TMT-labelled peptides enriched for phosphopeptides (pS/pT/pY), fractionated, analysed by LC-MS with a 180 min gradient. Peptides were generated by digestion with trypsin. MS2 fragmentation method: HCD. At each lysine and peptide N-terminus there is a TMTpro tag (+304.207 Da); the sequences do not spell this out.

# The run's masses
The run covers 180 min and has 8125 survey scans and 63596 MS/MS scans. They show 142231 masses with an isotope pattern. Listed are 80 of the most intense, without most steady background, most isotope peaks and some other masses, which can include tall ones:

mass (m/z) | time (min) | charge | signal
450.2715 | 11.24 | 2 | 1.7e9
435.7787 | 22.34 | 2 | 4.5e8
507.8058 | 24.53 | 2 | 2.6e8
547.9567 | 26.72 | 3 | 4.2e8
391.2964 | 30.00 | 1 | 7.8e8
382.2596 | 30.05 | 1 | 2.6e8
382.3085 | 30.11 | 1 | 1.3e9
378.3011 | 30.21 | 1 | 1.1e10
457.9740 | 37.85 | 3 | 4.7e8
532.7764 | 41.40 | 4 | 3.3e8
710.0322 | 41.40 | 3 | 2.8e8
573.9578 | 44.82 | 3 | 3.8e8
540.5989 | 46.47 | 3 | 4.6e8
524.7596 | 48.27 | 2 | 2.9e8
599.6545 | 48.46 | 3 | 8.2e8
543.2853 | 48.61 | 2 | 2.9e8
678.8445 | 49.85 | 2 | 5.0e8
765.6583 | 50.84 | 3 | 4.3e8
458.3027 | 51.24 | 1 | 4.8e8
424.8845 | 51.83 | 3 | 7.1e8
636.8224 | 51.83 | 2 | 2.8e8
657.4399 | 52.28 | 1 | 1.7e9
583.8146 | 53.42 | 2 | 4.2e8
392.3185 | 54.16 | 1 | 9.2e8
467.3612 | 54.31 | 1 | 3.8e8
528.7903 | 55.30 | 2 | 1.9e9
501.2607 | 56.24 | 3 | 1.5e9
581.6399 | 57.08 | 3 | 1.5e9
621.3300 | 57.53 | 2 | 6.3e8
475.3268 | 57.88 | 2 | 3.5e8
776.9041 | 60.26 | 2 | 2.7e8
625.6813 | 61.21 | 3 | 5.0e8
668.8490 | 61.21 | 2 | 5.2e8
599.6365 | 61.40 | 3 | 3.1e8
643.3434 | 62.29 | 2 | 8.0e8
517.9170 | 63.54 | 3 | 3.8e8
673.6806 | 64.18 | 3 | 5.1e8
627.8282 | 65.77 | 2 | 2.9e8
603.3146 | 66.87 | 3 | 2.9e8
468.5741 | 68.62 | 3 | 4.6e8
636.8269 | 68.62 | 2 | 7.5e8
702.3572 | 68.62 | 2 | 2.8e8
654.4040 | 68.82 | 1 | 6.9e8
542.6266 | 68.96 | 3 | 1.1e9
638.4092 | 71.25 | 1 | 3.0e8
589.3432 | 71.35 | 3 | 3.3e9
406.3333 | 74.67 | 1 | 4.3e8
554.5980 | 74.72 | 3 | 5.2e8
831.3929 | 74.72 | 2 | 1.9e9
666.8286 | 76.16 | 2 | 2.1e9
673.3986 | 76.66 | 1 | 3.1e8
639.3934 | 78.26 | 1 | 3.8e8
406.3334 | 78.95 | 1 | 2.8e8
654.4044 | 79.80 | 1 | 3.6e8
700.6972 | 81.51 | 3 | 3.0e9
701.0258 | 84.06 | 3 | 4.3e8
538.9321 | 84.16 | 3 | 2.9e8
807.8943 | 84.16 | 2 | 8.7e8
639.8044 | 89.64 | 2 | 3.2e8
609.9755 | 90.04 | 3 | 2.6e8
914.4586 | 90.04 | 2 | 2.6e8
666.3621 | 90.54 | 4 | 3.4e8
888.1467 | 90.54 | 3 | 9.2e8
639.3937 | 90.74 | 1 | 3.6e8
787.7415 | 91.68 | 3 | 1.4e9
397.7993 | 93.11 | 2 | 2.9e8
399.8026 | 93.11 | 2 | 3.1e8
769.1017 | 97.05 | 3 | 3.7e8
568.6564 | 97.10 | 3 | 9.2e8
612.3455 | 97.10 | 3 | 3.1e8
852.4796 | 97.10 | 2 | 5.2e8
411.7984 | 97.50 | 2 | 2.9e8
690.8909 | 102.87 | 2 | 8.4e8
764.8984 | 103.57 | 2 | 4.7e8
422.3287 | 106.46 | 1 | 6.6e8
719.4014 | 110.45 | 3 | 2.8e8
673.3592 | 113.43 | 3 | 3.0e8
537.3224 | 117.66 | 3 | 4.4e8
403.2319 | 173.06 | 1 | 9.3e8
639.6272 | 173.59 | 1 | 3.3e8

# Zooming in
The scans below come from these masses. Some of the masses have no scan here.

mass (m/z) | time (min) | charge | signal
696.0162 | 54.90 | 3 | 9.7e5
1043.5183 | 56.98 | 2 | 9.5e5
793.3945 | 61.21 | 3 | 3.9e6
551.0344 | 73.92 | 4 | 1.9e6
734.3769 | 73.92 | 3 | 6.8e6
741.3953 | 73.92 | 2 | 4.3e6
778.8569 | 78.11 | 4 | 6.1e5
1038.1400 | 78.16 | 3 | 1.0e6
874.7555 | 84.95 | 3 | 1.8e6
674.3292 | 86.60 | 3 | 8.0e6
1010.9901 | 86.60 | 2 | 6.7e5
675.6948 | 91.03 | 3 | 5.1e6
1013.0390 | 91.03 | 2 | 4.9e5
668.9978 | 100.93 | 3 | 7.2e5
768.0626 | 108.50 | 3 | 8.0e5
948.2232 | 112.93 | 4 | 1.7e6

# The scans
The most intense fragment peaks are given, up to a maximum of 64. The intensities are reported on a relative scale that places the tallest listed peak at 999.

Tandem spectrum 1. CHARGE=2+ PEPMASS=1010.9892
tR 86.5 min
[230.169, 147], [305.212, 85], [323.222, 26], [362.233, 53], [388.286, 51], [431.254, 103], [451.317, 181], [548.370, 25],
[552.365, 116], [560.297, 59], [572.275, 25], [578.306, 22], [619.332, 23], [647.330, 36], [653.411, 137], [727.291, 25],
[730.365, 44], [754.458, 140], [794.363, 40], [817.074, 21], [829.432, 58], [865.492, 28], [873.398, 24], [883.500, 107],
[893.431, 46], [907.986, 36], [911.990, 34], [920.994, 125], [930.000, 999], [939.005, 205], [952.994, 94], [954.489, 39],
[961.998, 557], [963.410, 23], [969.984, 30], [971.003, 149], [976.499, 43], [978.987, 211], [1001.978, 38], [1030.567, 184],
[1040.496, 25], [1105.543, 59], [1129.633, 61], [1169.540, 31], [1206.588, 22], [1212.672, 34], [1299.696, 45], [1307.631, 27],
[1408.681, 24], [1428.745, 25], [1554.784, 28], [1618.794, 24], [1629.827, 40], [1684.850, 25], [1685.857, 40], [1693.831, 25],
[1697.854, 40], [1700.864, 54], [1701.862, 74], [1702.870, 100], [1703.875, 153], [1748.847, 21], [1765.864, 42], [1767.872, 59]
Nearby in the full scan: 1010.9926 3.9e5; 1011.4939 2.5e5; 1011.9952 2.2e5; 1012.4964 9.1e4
Proposed sequence: GS[Phospho]ESM[Oxidation]VFETTTK (fair, 70%); alternatively GSES[Phospho]M[Oxidation]VFETTTK (speculative, 25%)
Peak assignments (best match): prec-H3PO4++ 962.00, prec-CH4SO++ 978.99, y6+ 1030.57, y1+ 451.32, y4+ 754.46, y3+ 653.41, y2+ 552.37, y5+ 883.50, b2-H3PO4+ 431.25, intact tag 305.21, y7+ 1129.63, b3-H3PO4+ 560.30, b1+ 362.23, b6-H3PO4+ 893.43, y9-CH4SO+ 1299.70, b5-H3PO4+ 794.36, prec-H2O++ 1001.98, b4-H3PO4+ 647.33, y8-CH4SO+ 1212.67, b8-H3PO4+ 1169.54, y5-H2O+ 865.49, b4-H2O+ 727.29, b7-H3PO4+ 1040.50, y10-CH4SO+ 1428.75

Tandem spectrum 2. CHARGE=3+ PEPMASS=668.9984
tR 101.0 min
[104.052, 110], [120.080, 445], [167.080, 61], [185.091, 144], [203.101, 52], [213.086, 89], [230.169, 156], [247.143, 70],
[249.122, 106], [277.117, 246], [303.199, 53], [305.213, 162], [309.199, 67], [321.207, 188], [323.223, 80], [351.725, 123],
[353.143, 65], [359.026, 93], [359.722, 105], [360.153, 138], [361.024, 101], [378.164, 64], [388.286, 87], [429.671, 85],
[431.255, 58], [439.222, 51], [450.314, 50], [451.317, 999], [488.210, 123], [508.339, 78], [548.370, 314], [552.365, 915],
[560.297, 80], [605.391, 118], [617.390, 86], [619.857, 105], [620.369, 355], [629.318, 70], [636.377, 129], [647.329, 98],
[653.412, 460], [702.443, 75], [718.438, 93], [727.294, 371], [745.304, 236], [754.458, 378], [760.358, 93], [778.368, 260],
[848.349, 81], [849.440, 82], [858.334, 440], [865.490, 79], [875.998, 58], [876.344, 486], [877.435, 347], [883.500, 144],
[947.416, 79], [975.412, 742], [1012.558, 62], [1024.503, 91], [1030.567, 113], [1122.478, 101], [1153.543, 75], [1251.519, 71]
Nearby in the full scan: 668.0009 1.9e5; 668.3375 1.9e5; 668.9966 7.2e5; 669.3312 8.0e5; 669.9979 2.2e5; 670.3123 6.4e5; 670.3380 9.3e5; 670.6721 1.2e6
Proposed sequence: GS[Phospho]ESMVFETTTK (good, 95%)
Peak assignments: y1+ 451.32, y2+ 552.37, b6+ 975.41, b5+ 876.34, y3+ 653.41, imm. F 120.08, b5-H2O+ 858.33, y4+ 754.46, b4-H2O+ 727.29, b6-H3PO4+ 877.44, b5-H3PO4+ 778.37, int(FE) 277.12, b4+ 745.30, intact tag 305.21, y5+ 883.50, int(TT-H2O) 185.09, int(FET-H2O) 360.15, y6+ 1030.57, imm. M 104.05, int(FE-CO) 249.12, b7+ 1122.48, b4-H3PO4+ 647.33, b7-H3PO4+ 1024.50, a5+ 848.35, b3-H3PO4+ 560.30, y5-H2O+ 865.49, a6+ 947.42, b8-H3PO4+ 1153.54, b8+ 1251.52, int(VF) 247.14, int(FET) 378.16, y6-H2O+ 1012.56, b2-H3PO4+ 431.26, int(TT) 203.10

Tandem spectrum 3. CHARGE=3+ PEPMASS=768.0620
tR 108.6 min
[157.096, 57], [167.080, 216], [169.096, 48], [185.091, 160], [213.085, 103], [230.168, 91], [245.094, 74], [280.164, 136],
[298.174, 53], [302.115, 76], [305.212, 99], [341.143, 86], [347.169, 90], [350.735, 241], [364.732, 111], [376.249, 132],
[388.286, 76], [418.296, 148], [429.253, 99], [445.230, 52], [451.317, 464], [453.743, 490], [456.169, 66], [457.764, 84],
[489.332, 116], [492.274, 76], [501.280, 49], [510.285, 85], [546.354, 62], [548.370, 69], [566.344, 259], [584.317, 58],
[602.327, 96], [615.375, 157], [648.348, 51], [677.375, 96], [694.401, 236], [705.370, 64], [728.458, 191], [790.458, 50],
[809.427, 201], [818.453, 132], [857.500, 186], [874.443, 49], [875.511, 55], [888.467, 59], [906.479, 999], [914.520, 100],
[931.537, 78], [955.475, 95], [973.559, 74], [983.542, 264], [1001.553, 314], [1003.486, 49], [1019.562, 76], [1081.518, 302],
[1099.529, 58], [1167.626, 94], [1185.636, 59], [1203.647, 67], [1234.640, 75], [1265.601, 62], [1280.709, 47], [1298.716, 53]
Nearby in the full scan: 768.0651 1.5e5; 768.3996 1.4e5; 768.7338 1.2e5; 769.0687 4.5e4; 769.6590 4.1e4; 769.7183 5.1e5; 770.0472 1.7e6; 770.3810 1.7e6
Proposed sequence: ALGS[Phospho]LEGSPSLPDQDK (firm, 99%)
Peak assignments: y5+ 906.48, y5++ 453.74, y1+ 451.32, b8-H3PO4+ 1001.55, b8-H2O+ 1081.52, y2+ 566.34, y3+ 694.40, int(SP-H2O) 167.08, y4+ 809.43, b5-H3PO4+ 728.46, b6-H3PO4+ 857.50, int(SP) 185.09, b4-H3PO4+ 615.38, int(PSL-H2O) 280.16, b1+ 376.25, b2+ 489.33, int(PD) 213.09, b7-H3PO4+ 914.52, intact tag 305.21, y8++ 602.33, y3-NH3+ 677.38, b6+ 955.48, int(PDQ) 341.14, y6++ 510.29, y6+ 1019.56, y8+ 1203.65, int(PDQD) 456.17, b10-H2O+ 1265.60, b3+ 546.35, y5-H2O+ 888.47, b10-H3PO4+ 1185.64, b8+ 1099.53, int(SP-CO) 157.10, b11-H3PO4+ 1298.72, int(PSL) 298.17, y5-NH3++ 445.23, y6-H2O++ 501.28

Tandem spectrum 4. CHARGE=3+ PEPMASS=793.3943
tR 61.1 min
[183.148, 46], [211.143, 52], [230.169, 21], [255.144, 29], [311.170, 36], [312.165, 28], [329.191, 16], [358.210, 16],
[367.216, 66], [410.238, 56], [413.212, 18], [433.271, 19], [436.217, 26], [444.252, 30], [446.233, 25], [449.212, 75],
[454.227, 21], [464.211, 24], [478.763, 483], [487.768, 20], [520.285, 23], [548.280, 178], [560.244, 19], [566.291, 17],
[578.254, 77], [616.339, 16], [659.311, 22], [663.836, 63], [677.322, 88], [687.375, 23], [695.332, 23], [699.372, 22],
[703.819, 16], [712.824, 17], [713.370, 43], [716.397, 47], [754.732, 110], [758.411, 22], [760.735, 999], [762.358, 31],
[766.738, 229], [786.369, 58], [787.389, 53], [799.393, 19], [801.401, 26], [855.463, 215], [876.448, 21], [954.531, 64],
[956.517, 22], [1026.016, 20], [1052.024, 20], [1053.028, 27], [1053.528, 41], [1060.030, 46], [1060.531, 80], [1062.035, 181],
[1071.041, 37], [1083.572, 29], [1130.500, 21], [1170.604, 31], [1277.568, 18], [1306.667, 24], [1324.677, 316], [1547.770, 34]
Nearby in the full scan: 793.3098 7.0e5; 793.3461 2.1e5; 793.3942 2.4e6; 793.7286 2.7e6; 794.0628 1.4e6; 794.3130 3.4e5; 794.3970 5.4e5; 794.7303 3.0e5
Proposed sequence: QGSRPGS[Phospho]PGSEVPAASVTGPR (firm, 99%)
Peak assignments: prec-H3PO4+++ 760.74, b7-H3PO4++ 478.76, y14+ 1324.68, y9+ 855.46, b4++ 367.22, y10+ 954.53, b11-H3PO4++ 663.84, prec-H2O+++ 787.39, b4-NH3+ 716.40, b12-H3PO4++ 713.37, y17-H3PO4+ 1547.77, y12+ 1170.60, b12++ 762.36, b6++ 444.25, y11+ 1083.57, y2-NH3+ 255.14, y3-NH3+ 312.17, y14-H2O+ 1306.67, y7+ 687.38, b7-H3PO4+ 956.52, y8+ 758.41, b16-H3PO4++ 876.45, b1+ 433.27, y4-NH3+ 413.21, b11++ 712.82, b11-H2O++ 703.82, y6+ 616.34, y3+ 329.19, b4-H2O++ 358.21

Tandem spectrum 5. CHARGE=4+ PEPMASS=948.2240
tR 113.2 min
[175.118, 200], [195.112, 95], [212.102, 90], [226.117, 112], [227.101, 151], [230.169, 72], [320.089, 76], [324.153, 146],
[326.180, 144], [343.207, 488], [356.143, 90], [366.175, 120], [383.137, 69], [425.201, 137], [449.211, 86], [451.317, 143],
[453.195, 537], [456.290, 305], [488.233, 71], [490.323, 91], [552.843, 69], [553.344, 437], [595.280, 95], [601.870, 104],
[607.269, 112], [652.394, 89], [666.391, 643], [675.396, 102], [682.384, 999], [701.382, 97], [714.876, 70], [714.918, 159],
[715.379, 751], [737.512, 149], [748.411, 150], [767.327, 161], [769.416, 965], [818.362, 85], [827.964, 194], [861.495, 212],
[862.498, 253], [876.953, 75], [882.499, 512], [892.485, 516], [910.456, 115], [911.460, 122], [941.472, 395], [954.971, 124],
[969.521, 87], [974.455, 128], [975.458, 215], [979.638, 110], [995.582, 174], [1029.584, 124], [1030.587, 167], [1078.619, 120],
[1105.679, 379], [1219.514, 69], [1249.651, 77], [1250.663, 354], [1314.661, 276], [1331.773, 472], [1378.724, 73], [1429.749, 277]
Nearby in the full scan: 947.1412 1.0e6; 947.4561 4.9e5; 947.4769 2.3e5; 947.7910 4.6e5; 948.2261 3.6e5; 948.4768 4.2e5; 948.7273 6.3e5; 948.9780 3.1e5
Proposed sequence: KLEGS[Phospho]PEPPEEPGPNTQGDM[Oxidation]LLSPELPAR (good, 95%)
Peak assignments: y6+ 682.38, y7+ 769.42, b7++ 715.38, b7-H3PO4++ 666.39, int(EPPE) 453.20, b11-H3PO4++ 892.49, y8+ 882.50, y3+ 343.21, b7-H3PO4+ 1331.77, b5-H3PO4++ 553.34, b11++ 941.47, b5-H3PO4+ 1105.68, y12-CH4SO+ 1250.66, y4+ 456.29, b7+ 1429.75, y12+ 1314.66, y1+ 175.12, b10-H3PO4++ 827.96, y9+ 995.58, b8-H3PO4++ 714.92, int(PE) 227.10, b1+ 737.51, int(PEP) 324.15, y3-NH3+ 326.18, y18++ 954.97, y10-CH4SO+ 1078.62, int(PGPN) 366.18, int(PPEEPG) 607.27, b3+ 979.64, b6-H3PO4++ 601.87, int(PP) 195.11, int(PGPNTQ) 595.28, b3++ 490.32, int(PN) 212.10, int(PEE) 356.14, b13-H3PO4++ 969.52, int(GDM[Oxidation]) 320.09, b10++ 876.95, y13-CH4SO+ 1378.72

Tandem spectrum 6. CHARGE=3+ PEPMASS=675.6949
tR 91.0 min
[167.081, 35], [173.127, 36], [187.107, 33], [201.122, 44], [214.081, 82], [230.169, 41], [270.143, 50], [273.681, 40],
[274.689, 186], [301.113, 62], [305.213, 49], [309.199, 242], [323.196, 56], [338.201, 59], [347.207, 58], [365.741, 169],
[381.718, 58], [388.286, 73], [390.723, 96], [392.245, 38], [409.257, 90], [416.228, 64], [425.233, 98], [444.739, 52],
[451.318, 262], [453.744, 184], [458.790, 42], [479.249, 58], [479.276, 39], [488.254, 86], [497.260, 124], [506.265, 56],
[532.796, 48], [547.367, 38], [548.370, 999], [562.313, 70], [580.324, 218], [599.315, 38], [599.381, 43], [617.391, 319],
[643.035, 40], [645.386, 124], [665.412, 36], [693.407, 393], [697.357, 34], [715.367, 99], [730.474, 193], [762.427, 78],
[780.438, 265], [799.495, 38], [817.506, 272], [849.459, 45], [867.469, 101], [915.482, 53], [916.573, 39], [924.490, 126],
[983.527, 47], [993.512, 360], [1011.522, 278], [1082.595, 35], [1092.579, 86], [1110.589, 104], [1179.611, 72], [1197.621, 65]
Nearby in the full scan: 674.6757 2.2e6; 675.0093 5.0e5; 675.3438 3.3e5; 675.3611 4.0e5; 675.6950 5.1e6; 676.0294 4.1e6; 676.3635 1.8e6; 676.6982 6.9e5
Proposed sequence: SSTLSSGSVSLS[Phospho]PK (firm, 99%)
Peak assignments: y2+ 548.37, b4+ 693.41, b8-H2O+ 993.51, y3-H3PO4+ 617.39, b8+ 1011.52, y5-H3PO4+ 817.51, b5+ 780.44, y1+ 451.32, y3-H3PO4++ 309.20, b3+ 580.32, y4-H3PO4+ 730.47, y2++ 274.69, y4-H3PO4++ 365.74, b7+ 924.49, b9+ 1110.59, b6+ 867.47, y3+ 715.37, y5-H3PO4++ 409.26, b9-H2O+ 1092.58, b5-H2O+ 762.43, b10-H2O+ 1179.61, b3-H2O+ 562.31, b10+ 1197.62, y5+ 915.48, intact tag 305.21, a8+ 983.53, b6-H2O+ 849.46, int(LS) 201.12, y6-H3PO4++ 458.79, prec-H3PO4+++ 643.04, b2+ 479.28, y6-H3PO4+ 916.57, b1+ 392.25, int(LS-CO) 173.13, a4+ 665.41, a9+ 1082.60, y3-H2O+ 697.36, int(SV) 187.11

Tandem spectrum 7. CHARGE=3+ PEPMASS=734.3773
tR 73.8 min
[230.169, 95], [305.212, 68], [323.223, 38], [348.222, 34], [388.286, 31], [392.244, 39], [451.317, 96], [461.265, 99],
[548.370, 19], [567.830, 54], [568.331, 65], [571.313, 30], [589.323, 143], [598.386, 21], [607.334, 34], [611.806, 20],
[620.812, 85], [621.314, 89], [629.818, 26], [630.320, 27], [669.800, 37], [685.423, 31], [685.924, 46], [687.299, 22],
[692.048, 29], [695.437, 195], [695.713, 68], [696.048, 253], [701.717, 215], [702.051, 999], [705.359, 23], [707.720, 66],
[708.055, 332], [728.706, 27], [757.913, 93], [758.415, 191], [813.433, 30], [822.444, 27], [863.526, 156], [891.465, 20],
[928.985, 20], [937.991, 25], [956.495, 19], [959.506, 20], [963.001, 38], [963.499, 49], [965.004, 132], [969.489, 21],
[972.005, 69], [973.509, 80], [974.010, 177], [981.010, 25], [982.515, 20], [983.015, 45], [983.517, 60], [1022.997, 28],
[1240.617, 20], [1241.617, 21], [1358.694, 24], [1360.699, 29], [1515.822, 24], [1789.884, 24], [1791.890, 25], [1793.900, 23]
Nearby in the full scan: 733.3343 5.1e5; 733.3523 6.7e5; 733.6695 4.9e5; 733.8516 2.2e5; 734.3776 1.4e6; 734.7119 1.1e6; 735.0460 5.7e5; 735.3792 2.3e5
Proposed sequence: SS[Phospho]QPPADRDPAPFK (good, 95%)
Peak assignments: prec-H3PO4+++ 701.72, y3+ 695.44, y5+ 863.53, b3-H3PO4+ 589.32, b2-H3PO4+ 461.27, y1+ 451.32, y11++ 757.91, b9-H3PO4++ 13C 621.31, b9-H3PO4++ 620.81, intact tag 305.21, y7++ 13C 568.33, y7++ 567.83, b1+ 392.24, b9++ 669.80, y3++ 348.22, y12-NH3++ 813.43, prec-NH3+++ 728.71, b3+ 687.30, y2+ 598.39, b7-H3PO4+ 969.49, b9-H3PO4+ 13C 1241.62, b9-H3PO4+ 1240.62

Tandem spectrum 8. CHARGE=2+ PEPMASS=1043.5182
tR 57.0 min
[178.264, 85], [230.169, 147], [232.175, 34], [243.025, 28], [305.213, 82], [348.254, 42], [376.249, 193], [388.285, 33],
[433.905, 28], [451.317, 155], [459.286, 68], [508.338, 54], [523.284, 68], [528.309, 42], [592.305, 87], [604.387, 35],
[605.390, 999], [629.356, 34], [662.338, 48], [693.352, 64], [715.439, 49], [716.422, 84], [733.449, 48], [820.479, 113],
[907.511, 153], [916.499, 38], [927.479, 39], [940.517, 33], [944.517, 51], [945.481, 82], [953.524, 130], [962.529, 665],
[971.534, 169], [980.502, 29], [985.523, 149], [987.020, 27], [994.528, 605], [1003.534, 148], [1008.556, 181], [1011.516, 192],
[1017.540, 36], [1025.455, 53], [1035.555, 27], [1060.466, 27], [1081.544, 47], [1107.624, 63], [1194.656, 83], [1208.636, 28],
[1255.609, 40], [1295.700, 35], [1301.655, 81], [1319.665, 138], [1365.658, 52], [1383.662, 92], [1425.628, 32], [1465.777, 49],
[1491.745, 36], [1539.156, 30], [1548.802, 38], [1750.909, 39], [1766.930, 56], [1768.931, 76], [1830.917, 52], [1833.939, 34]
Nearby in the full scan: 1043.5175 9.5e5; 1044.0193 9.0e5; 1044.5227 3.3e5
Proposed sequence: AM[Oxidation]S[Phospho]TTSVTSSQPGK (fair, 80%); alternatively AM[Oxidation]ST[Phospho]TSVTSSQPGK (speculative, 15%)
Peak assignments (best match): y3+ 605.39, prec-H3PO4++ 994.53, b1+ 376.25, prec-CH4SO++ 1011.52, y7+ 1008.56, y1+ 451.32, y6+ 907.51, y5+ 820.48, b11-H3PO4+ 1383.66, b3-H3PO4+ 592.31, y4-NH3+ 716.42, y9+ 1194.66, intact tag 305.21, b2-CH4SO+ 459.29, b2+ 523.28, b4-H3PO4+ 693.35, y8+ 1107.62, y2+ 508.34, y12-H3PO4+ 1465.78, y4-H2O+ 715.44, y4+ 733.45, b8-H3PO4+ 1081.54, a1+ 348.25, b10-H3PO4+ 1255.61, y10+ 1295.70, b7-H3PO4+ 980.50, b7-H2O+ 1060.47

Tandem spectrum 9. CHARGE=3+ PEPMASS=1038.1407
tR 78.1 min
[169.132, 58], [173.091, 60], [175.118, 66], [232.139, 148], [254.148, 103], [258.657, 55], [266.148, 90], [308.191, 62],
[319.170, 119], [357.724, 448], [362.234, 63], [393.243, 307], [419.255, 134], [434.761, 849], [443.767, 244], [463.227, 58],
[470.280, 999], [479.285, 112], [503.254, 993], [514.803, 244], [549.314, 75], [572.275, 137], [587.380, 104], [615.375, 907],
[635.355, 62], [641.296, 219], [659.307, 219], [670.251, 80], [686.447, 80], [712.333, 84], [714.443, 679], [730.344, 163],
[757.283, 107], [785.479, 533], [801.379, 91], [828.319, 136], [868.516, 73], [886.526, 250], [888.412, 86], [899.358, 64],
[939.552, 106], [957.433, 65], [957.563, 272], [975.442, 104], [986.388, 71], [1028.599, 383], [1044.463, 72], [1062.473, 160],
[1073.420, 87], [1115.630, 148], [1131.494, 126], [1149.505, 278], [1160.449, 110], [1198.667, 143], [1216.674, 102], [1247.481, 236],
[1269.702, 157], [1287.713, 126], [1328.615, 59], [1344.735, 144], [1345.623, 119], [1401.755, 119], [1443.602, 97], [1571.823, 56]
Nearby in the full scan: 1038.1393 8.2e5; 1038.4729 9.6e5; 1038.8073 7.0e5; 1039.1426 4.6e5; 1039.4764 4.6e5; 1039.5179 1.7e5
Proposed sequence: GGPVVATAASTAGGTS[Phospho]PVSSSSAASS[Phospho]PSSGR (good, 95%); alternatively GGPVVATAASTAGGT[Phospho]SPVSSSSAASS[Phospho]PSSGR (speculative, 5%)
Peak assignments (best match): y5+ 503.25, b4+ 615.38, b5+ 714.44, b6+ 785.48, b9+ 1028.60, y13-H3PO4+ 1149.51, b8+ 957.56, b7+ 886.53, y13+ 1247.48, y7-H3PO4+ 659.31, y8-H3PO4+ 730.34, y12-H3PO4+ 1062.47, b12-H2O+ 1269.70, y2+ 232.14, b10+ 1115.63, b13+ 1344.74, b11-H2O+ 1198.67, y6-H3PO4+ 572.28, y8+ 828.32, b2+ 419.26, b12+ 1287.71, y3+ 319.17, y15-H3PO4+ 1345.62, b14+ 1401.76, y12+ 1160.45, y7+ 757.28, b8-H2O+ 939.55, a4+ 587.38, y11-H3PO4+ 975.44, int(GPV) 254.15, b11+ 1216.67, y15+ 1443.60, y9-H3PO4+ 801.38, y11+ 1073.42, y10-H3PO4+ 888.41, a5+ 686.45, y6+ 670.25, b7-H2O+ 868.52, y10+ 986.39, y1+ 175.12, y9+ 899.36, b1+ 362.23, int(AT) 173.09, b16-H3PO4+ 1571.82

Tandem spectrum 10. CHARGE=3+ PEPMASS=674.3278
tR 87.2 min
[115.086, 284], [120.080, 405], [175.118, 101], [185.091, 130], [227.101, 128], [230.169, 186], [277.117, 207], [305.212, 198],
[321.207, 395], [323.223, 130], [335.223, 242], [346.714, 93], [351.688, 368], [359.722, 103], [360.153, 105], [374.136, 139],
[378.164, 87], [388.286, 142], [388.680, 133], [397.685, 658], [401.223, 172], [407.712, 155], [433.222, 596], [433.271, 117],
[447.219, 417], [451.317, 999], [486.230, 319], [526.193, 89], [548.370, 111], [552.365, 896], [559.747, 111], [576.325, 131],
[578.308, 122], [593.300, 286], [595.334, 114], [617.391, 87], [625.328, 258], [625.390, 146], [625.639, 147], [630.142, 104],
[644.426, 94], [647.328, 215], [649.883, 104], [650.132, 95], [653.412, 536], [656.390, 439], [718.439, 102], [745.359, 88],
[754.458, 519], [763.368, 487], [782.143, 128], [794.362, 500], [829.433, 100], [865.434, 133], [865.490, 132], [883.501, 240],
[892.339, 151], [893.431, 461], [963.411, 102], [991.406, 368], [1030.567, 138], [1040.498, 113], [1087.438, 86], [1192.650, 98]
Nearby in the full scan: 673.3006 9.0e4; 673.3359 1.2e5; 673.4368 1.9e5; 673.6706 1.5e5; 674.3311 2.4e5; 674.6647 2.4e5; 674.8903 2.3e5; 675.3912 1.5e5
Compared with scan 2, this peptide measures about 15.99 Da heavier. The peaks in common include that scan's y1+, y2+, y3+, y4+, y5+ and y6+. Shifted by that mass: that scan's b5+ to 892.34, b6+ to 991.41.
Proposed sequence: GSES[Phospho]M[Oxidation]VFETTTK (firm, 98%)
Peak assignments: y1+ 451.32, y2+ 552.37, y3+ 653.41, y4+ 754.46, b5-H3PO4+ 794.36, b6-H3PO4+ 893.43, imm. F 120.08, b6+ 991.41, y5+ 883.50, b4-H3PO4+ 647.33, intact tag 305.21, b5+ 892.34, y6+ 1030.57, y5-H2O+ 865.49, b3+ 578.31, b7-H3PO4+ 1040.50, int(FET-H2O) 360.15, a6+ 963.41, int(FET) 378.16

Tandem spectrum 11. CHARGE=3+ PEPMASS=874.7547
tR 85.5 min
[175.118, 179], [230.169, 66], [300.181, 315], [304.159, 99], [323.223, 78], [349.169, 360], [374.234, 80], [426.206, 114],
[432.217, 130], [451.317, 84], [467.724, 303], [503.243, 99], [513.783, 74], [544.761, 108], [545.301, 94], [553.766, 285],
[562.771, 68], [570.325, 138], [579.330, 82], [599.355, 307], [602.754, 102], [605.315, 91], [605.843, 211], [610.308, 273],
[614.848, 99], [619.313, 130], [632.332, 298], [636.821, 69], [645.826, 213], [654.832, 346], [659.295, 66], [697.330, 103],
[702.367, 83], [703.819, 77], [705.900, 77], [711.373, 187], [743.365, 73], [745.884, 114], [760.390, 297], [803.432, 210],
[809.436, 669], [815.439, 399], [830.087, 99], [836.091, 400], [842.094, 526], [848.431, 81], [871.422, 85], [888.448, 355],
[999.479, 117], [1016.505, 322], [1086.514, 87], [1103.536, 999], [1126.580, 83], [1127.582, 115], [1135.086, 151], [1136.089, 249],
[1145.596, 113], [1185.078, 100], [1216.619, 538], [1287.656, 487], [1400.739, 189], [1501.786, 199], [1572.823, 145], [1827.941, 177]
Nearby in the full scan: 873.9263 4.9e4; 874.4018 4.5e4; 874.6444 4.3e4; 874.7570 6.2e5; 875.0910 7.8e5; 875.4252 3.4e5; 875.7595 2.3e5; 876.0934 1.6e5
Proposed sequence: S[Phospho]RS[Phospho]PGTATLALSQQQSLQER (firm, 99%)
Peak assignments: y9+ 1103.54, y10+ 1216.62, prec-H3PO4+++ 842.09, y11+ 1287.66, b3-H3PO4++ 349.17, y7+ 888.45, b10-H3PO4++ 654.83, y8+ 1016.51, y5+ 632.33, y6+ 760.39, y13+ 1501.79, y12+ 1400.74, b11-H3PO4++ 711.37, y1+ 175.12, y17+ 1827.94, y14+ 1572.82, y3+ 432.22, b9-H3PO4++ 619.31, y8-NH3+ 999.48, b5-H3PO4++ 426.21, b3-H3PO4+ 697.33, b8-H2O++ 602.75, y2+ 304.16, y4+ 545.30, y9-NH3+ 1086.51, y7-NH3+ 871.42, b10++ 703.82, y6-NH3+ 743.37, b8-H3PO4++ 562.77, b9-H2O++ 659.30

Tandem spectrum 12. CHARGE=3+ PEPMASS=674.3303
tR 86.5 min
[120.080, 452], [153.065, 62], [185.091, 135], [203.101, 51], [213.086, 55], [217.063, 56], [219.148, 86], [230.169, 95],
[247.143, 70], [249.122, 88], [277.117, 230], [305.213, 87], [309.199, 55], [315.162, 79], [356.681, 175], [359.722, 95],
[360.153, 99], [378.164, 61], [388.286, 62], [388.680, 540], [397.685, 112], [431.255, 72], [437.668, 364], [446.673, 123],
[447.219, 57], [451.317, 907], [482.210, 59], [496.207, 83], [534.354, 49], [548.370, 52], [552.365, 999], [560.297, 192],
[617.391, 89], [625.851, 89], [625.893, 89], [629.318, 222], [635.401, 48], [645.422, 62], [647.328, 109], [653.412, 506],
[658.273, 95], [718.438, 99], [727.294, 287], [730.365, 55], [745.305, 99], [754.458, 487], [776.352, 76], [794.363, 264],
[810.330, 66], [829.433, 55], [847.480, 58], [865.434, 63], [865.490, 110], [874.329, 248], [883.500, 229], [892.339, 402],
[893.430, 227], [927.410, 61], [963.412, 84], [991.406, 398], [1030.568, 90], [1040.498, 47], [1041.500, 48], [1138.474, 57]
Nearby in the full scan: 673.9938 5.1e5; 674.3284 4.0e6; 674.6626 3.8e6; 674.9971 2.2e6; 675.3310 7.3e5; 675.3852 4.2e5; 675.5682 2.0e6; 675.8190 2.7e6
The same precursor as scan 10. A modification may sit on another residue here, which would move the fragments between the two sites. The peaks in common include scan 10's b5+, b6+, y1+, y2+, y3+, y4+, y5+ and y6+.
Proposed sequence: GS[Phospho]ESM[Oxidation]VFETTTK (firm, 98%)
Peak assignments: y2+ 552.37, y1+ 451.32, y3+ 653.41, y4+ 754.46, imm. F 120.08, b5+ 892.34, b6+ 991.41, b4-H2O+ 727.29, b5-H3PO4+ 794.36, b5-H2O+ 874.33, int(FE) 277.12, y5+ 883.50, b6-H3PO4+ 893.43, b3-H3PO4+ 560.30, int(TT-H2O) 185.09, y5-H2O+ 865.49, b4-H3PO4+ 647.33, b4+ 745.31, int(FET-H2O) 360.15, b3+ 658.27, y6+ 1030.57, int(FE-CO) 249.12, intact tag 305.21, int(VF-CO) 219.15, a6+ 963.41, b2-H3PO4+ 431.26, int(VF) 247.14, b6-CH4SO+ 927.41, int(FET) 378.16, b7+ 1138.47, int(TT) 203.10, y2-H2O+ 534.35, y3-H2O+ 635.40, b7-H3PO4+ 13C 1041.50, b7-H3PO4+ 1040.50

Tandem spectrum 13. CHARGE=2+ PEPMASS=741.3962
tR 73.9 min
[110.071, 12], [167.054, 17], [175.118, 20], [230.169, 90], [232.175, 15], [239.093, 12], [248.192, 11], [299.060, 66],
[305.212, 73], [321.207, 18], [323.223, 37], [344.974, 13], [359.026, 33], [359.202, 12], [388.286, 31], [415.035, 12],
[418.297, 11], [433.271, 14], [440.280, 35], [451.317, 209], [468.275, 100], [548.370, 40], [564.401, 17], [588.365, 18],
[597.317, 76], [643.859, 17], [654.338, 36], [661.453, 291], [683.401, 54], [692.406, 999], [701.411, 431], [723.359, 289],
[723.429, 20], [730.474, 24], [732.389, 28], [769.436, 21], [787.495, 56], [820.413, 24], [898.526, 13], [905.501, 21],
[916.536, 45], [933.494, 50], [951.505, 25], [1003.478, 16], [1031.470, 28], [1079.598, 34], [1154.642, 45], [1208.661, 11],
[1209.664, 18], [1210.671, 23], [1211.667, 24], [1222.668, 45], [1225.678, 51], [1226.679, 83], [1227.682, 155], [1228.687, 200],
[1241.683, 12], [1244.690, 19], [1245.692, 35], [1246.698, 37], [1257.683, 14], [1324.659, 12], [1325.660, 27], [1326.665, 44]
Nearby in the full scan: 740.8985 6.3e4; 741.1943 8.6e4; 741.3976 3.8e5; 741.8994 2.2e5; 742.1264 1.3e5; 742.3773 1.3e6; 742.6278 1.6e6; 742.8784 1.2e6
Proposed sequence: YEGS[Phospho]PIK (firm, 99%)
Peak assignments: prec-H3PO4++ 692.41, y3+ 661.45, b4-H3PO4+ 723.36, y1+ 451.32, b1+ 468.28, b2+ 597.32, intact tag 305.21, y5-H3PO4+ 787.50, b6-H3PO4+ 933.49, y6-H3PO4+ 916.54, b3+ 654.34, a1+ 440.28, b6+ 1031.47, prec-H2O++ 732.39, y4-H3PO4+ 730.47, b5-H3PO4+ 820.41, y2+ 564.40, a6+ 1003.48

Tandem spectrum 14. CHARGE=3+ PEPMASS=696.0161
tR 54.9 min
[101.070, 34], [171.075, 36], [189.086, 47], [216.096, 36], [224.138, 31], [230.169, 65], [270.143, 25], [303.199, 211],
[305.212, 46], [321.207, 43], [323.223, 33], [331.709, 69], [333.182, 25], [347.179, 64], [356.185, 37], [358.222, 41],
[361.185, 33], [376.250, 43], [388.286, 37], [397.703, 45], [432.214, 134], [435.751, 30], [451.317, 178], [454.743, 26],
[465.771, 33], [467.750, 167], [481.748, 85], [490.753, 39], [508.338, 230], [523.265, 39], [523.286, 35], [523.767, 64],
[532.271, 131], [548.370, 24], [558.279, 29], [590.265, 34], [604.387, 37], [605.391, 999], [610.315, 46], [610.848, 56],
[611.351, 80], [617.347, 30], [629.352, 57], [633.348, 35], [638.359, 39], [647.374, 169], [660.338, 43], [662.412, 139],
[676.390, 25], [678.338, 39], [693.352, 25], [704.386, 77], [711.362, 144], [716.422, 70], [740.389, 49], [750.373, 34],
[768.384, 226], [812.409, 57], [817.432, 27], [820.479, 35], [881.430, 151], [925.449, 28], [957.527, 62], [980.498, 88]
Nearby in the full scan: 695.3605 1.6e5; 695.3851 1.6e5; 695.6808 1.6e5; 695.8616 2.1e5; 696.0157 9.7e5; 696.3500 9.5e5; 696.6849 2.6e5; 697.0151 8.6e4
Proposed sequence: AM[Oxidation]STTS[Phospho]VTSSQPGK (good, 90%); alternatively AM[Oxidation]STT[Phospho]SVTSSQPGK (speculative, 5%)
Peak assignments (best match): y3+ 605.39, y2+ 508.34, y3++ 303.20, y1+ 451.32, b6-H3PO4+ 881.43, b4+ 711.36, b7-H3PO4+ 980.50, y4-NH3+ 716.42, b5+ 812.41, int(ST) 189.09, b3+ 610.32, intact tag 305.21, b1+ 376.25, int(SQ) 216.10, int(ST-H2O) 171.08, b2+ 523.29, y5+ 820.48, imm. Q 101.07, b4-H2O+ 693.35

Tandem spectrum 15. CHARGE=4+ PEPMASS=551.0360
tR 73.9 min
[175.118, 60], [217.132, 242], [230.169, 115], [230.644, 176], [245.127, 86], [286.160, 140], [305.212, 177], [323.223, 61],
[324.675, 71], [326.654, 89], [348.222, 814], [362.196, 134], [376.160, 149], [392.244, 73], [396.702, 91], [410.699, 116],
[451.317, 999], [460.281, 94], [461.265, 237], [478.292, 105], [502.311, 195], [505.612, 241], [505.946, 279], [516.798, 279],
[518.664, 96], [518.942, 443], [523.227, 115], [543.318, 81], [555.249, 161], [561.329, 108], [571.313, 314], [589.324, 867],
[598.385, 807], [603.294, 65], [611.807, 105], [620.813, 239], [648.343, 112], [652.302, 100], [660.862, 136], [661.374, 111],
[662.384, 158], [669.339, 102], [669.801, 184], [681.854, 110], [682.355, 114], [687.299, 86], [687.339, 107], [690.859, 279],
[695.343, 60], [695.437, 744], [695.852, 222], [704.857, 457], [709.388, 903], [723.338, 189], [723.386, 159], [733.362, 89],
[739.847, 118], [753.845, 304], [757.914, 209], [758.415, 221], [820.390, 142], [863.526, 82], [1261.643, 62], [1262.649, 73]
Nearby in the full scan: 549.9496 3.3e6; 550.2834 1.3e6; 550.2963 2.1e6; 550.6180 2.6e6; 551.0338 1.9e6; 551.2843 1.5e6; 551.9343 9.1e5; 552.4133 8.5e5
The same neutral mass as scan 7, in a different charge state and at about the same time. The peaks in common include scan 7's b3+, b9++, y1+, y2+, y3+, y3++, y5+ and y11++.
Proposed sequence: SS[Phospho]QPPADRDPAPFK (good, 95%)
Peak assignments: y1+ 451.32, y10++ 709.39, b3-H3PO4+ 589.32, y3++ 348.22, y2+ 598.39, y3+ 695.44, b11-H3PO4++ 704.86, b11++ 753.85, y11+++ 13C 505.95, int(PF-CO) 217.13, y11+++ 505.61, b9-H3PO4++ 620.81, b2-H3PO4+ 461.27, y11++ 13C 758.42, y11++ 757.91, b9++ 669.80, intact tag 305.21, int(PADRD) 555.25, y9++ 660.86, b10-H3PO4++ 669.34, int(PPADRD) 652.30, int(PF) 245.13, b3+ 687.30, y5+ 863.53, b1+ 392.24

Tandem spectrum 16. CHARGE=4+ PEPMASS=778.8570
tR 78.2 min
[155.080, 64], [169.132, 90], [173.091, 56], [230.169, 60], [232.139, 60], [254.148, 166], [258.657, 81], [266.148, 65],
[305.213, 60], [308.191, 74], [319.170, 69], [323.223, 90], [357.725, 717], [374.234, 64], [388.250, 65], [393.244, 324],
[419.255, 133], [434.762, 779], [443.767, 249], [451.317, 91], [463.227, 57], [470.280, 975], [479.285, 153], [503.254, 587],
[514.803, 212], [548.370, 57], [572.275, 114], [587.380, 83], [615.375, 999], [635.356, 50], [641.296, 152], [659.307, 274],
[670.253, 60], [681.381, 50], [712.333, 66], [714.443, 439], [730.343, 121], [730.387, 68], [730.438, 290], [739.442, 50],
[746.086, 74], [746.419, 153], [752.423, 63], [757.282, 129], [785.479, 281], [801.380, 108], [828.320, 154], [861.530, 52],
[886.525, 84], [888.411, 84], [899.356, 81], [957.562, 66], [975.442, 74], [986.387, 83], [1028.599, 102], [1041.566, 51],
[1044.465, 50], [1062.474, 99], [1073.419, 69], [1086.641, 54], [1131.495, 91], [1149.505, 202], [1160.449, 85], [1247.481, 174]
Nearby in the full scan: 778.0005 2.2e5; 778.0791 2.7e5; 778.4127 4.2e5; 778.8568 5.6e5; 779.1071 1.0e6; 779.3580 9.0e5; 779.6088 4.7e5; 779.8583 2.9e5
Proposed sequence: GGPVVATAAS[Phospho]TAGGTSPVSSSSAASS[Phospho]PSSGR (tentative, 45%); alternatively GGPVVATAASTAGGTS[Phospho]PVSSSSAASS[Phospho]PSSGR (speculative, 25%); alternatively GGPVVATAAST[Phospho]AGGTSPVSSSSAASS[Phospho]PSSGR (speculative, 20%)
Peak assignments (best match): b4+ 615.38, y5+ 503.25, b5+ 714.44, b6+ 785.48, y7-H3PO4+ 659.31, y13-H3PO4+ 1149.51, y13+ 1247.48, int(GPV) 254.15, y8+ 828.32, b2+ 419.26, y7+ 757.28, y8-H3PO4+ 730.34, y6-H3PO4+ 572.28, y9-H3PO4+ 801.38, b9+ 1028.60, y12-H3PO4+ 1062.47, y12+ 1160.45, b7+ 886.53, y10-H3PO4+ 888.41, y10+ 986.39, a4+ 587.38, y9+ 899.36, y11-H3PO4+ 975.44, y3+ 319.17, y11+ 1073.42, b8+ 957.56, int(GP) 155.08, y2+ 232.14, y6+ 670.25, intact tag 305.21, int(AT) 173.09

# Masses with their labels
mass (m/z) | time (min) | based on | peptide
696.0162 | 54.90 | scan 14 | AM[Oxidation]STTS[Phospho]VTSSQPGK (site uncertain)
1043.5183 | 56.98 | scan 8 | AM[Oxidation]S[Phospho]TTSVTSSQPGK (site uncertain)
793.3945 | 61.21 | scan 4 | QGSRPGS[Phospho]PGSEVPAASVTGPR
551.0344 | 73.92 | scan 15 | SS[Phospho]QPPADRDPAPFK
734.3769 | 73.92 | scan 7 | SS[Phospho]QPPADRDPAPFK
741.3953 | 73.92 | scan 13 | YEGS[Phospho]PIK
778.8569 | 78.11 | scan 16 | GGPVVATAAS[Phospho]TAGGTSPVSSSSAASS[Phospho]PSSGR (site uncertain)
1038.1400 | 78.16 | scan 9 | GGPVVATAASTAGGTS[Phospho]PVSSSSAASS[Phospho]PSSGR (site uncertain)
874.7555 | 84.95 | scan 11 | S[Phospho]RS[Phospho]PGTATLALSQQQSLQER
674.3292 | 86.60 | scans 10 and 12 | GS[Phospho]ESM[Oxidation]VFETTTK
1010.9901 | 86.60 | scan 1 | GS[Phospho]ESM[Oxidation]VFETTTK (site uncertain)
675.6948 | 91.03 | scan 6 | SSTLSSGSVSLS[Phospho]PK
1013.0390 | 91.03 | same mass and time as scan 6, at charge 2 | SSTLSSGSVSLS[Phospho]PK
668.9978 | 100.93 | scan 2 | GS[Phospho]ESMVFETTTK
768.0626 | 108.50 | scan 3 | ALGS[Phospho]LEGSPSLPDQDK
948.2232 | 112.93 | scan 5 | KLEGS[Phospho]PEPPEEPGPNTQGDM[Oxidation]LLSPELPAR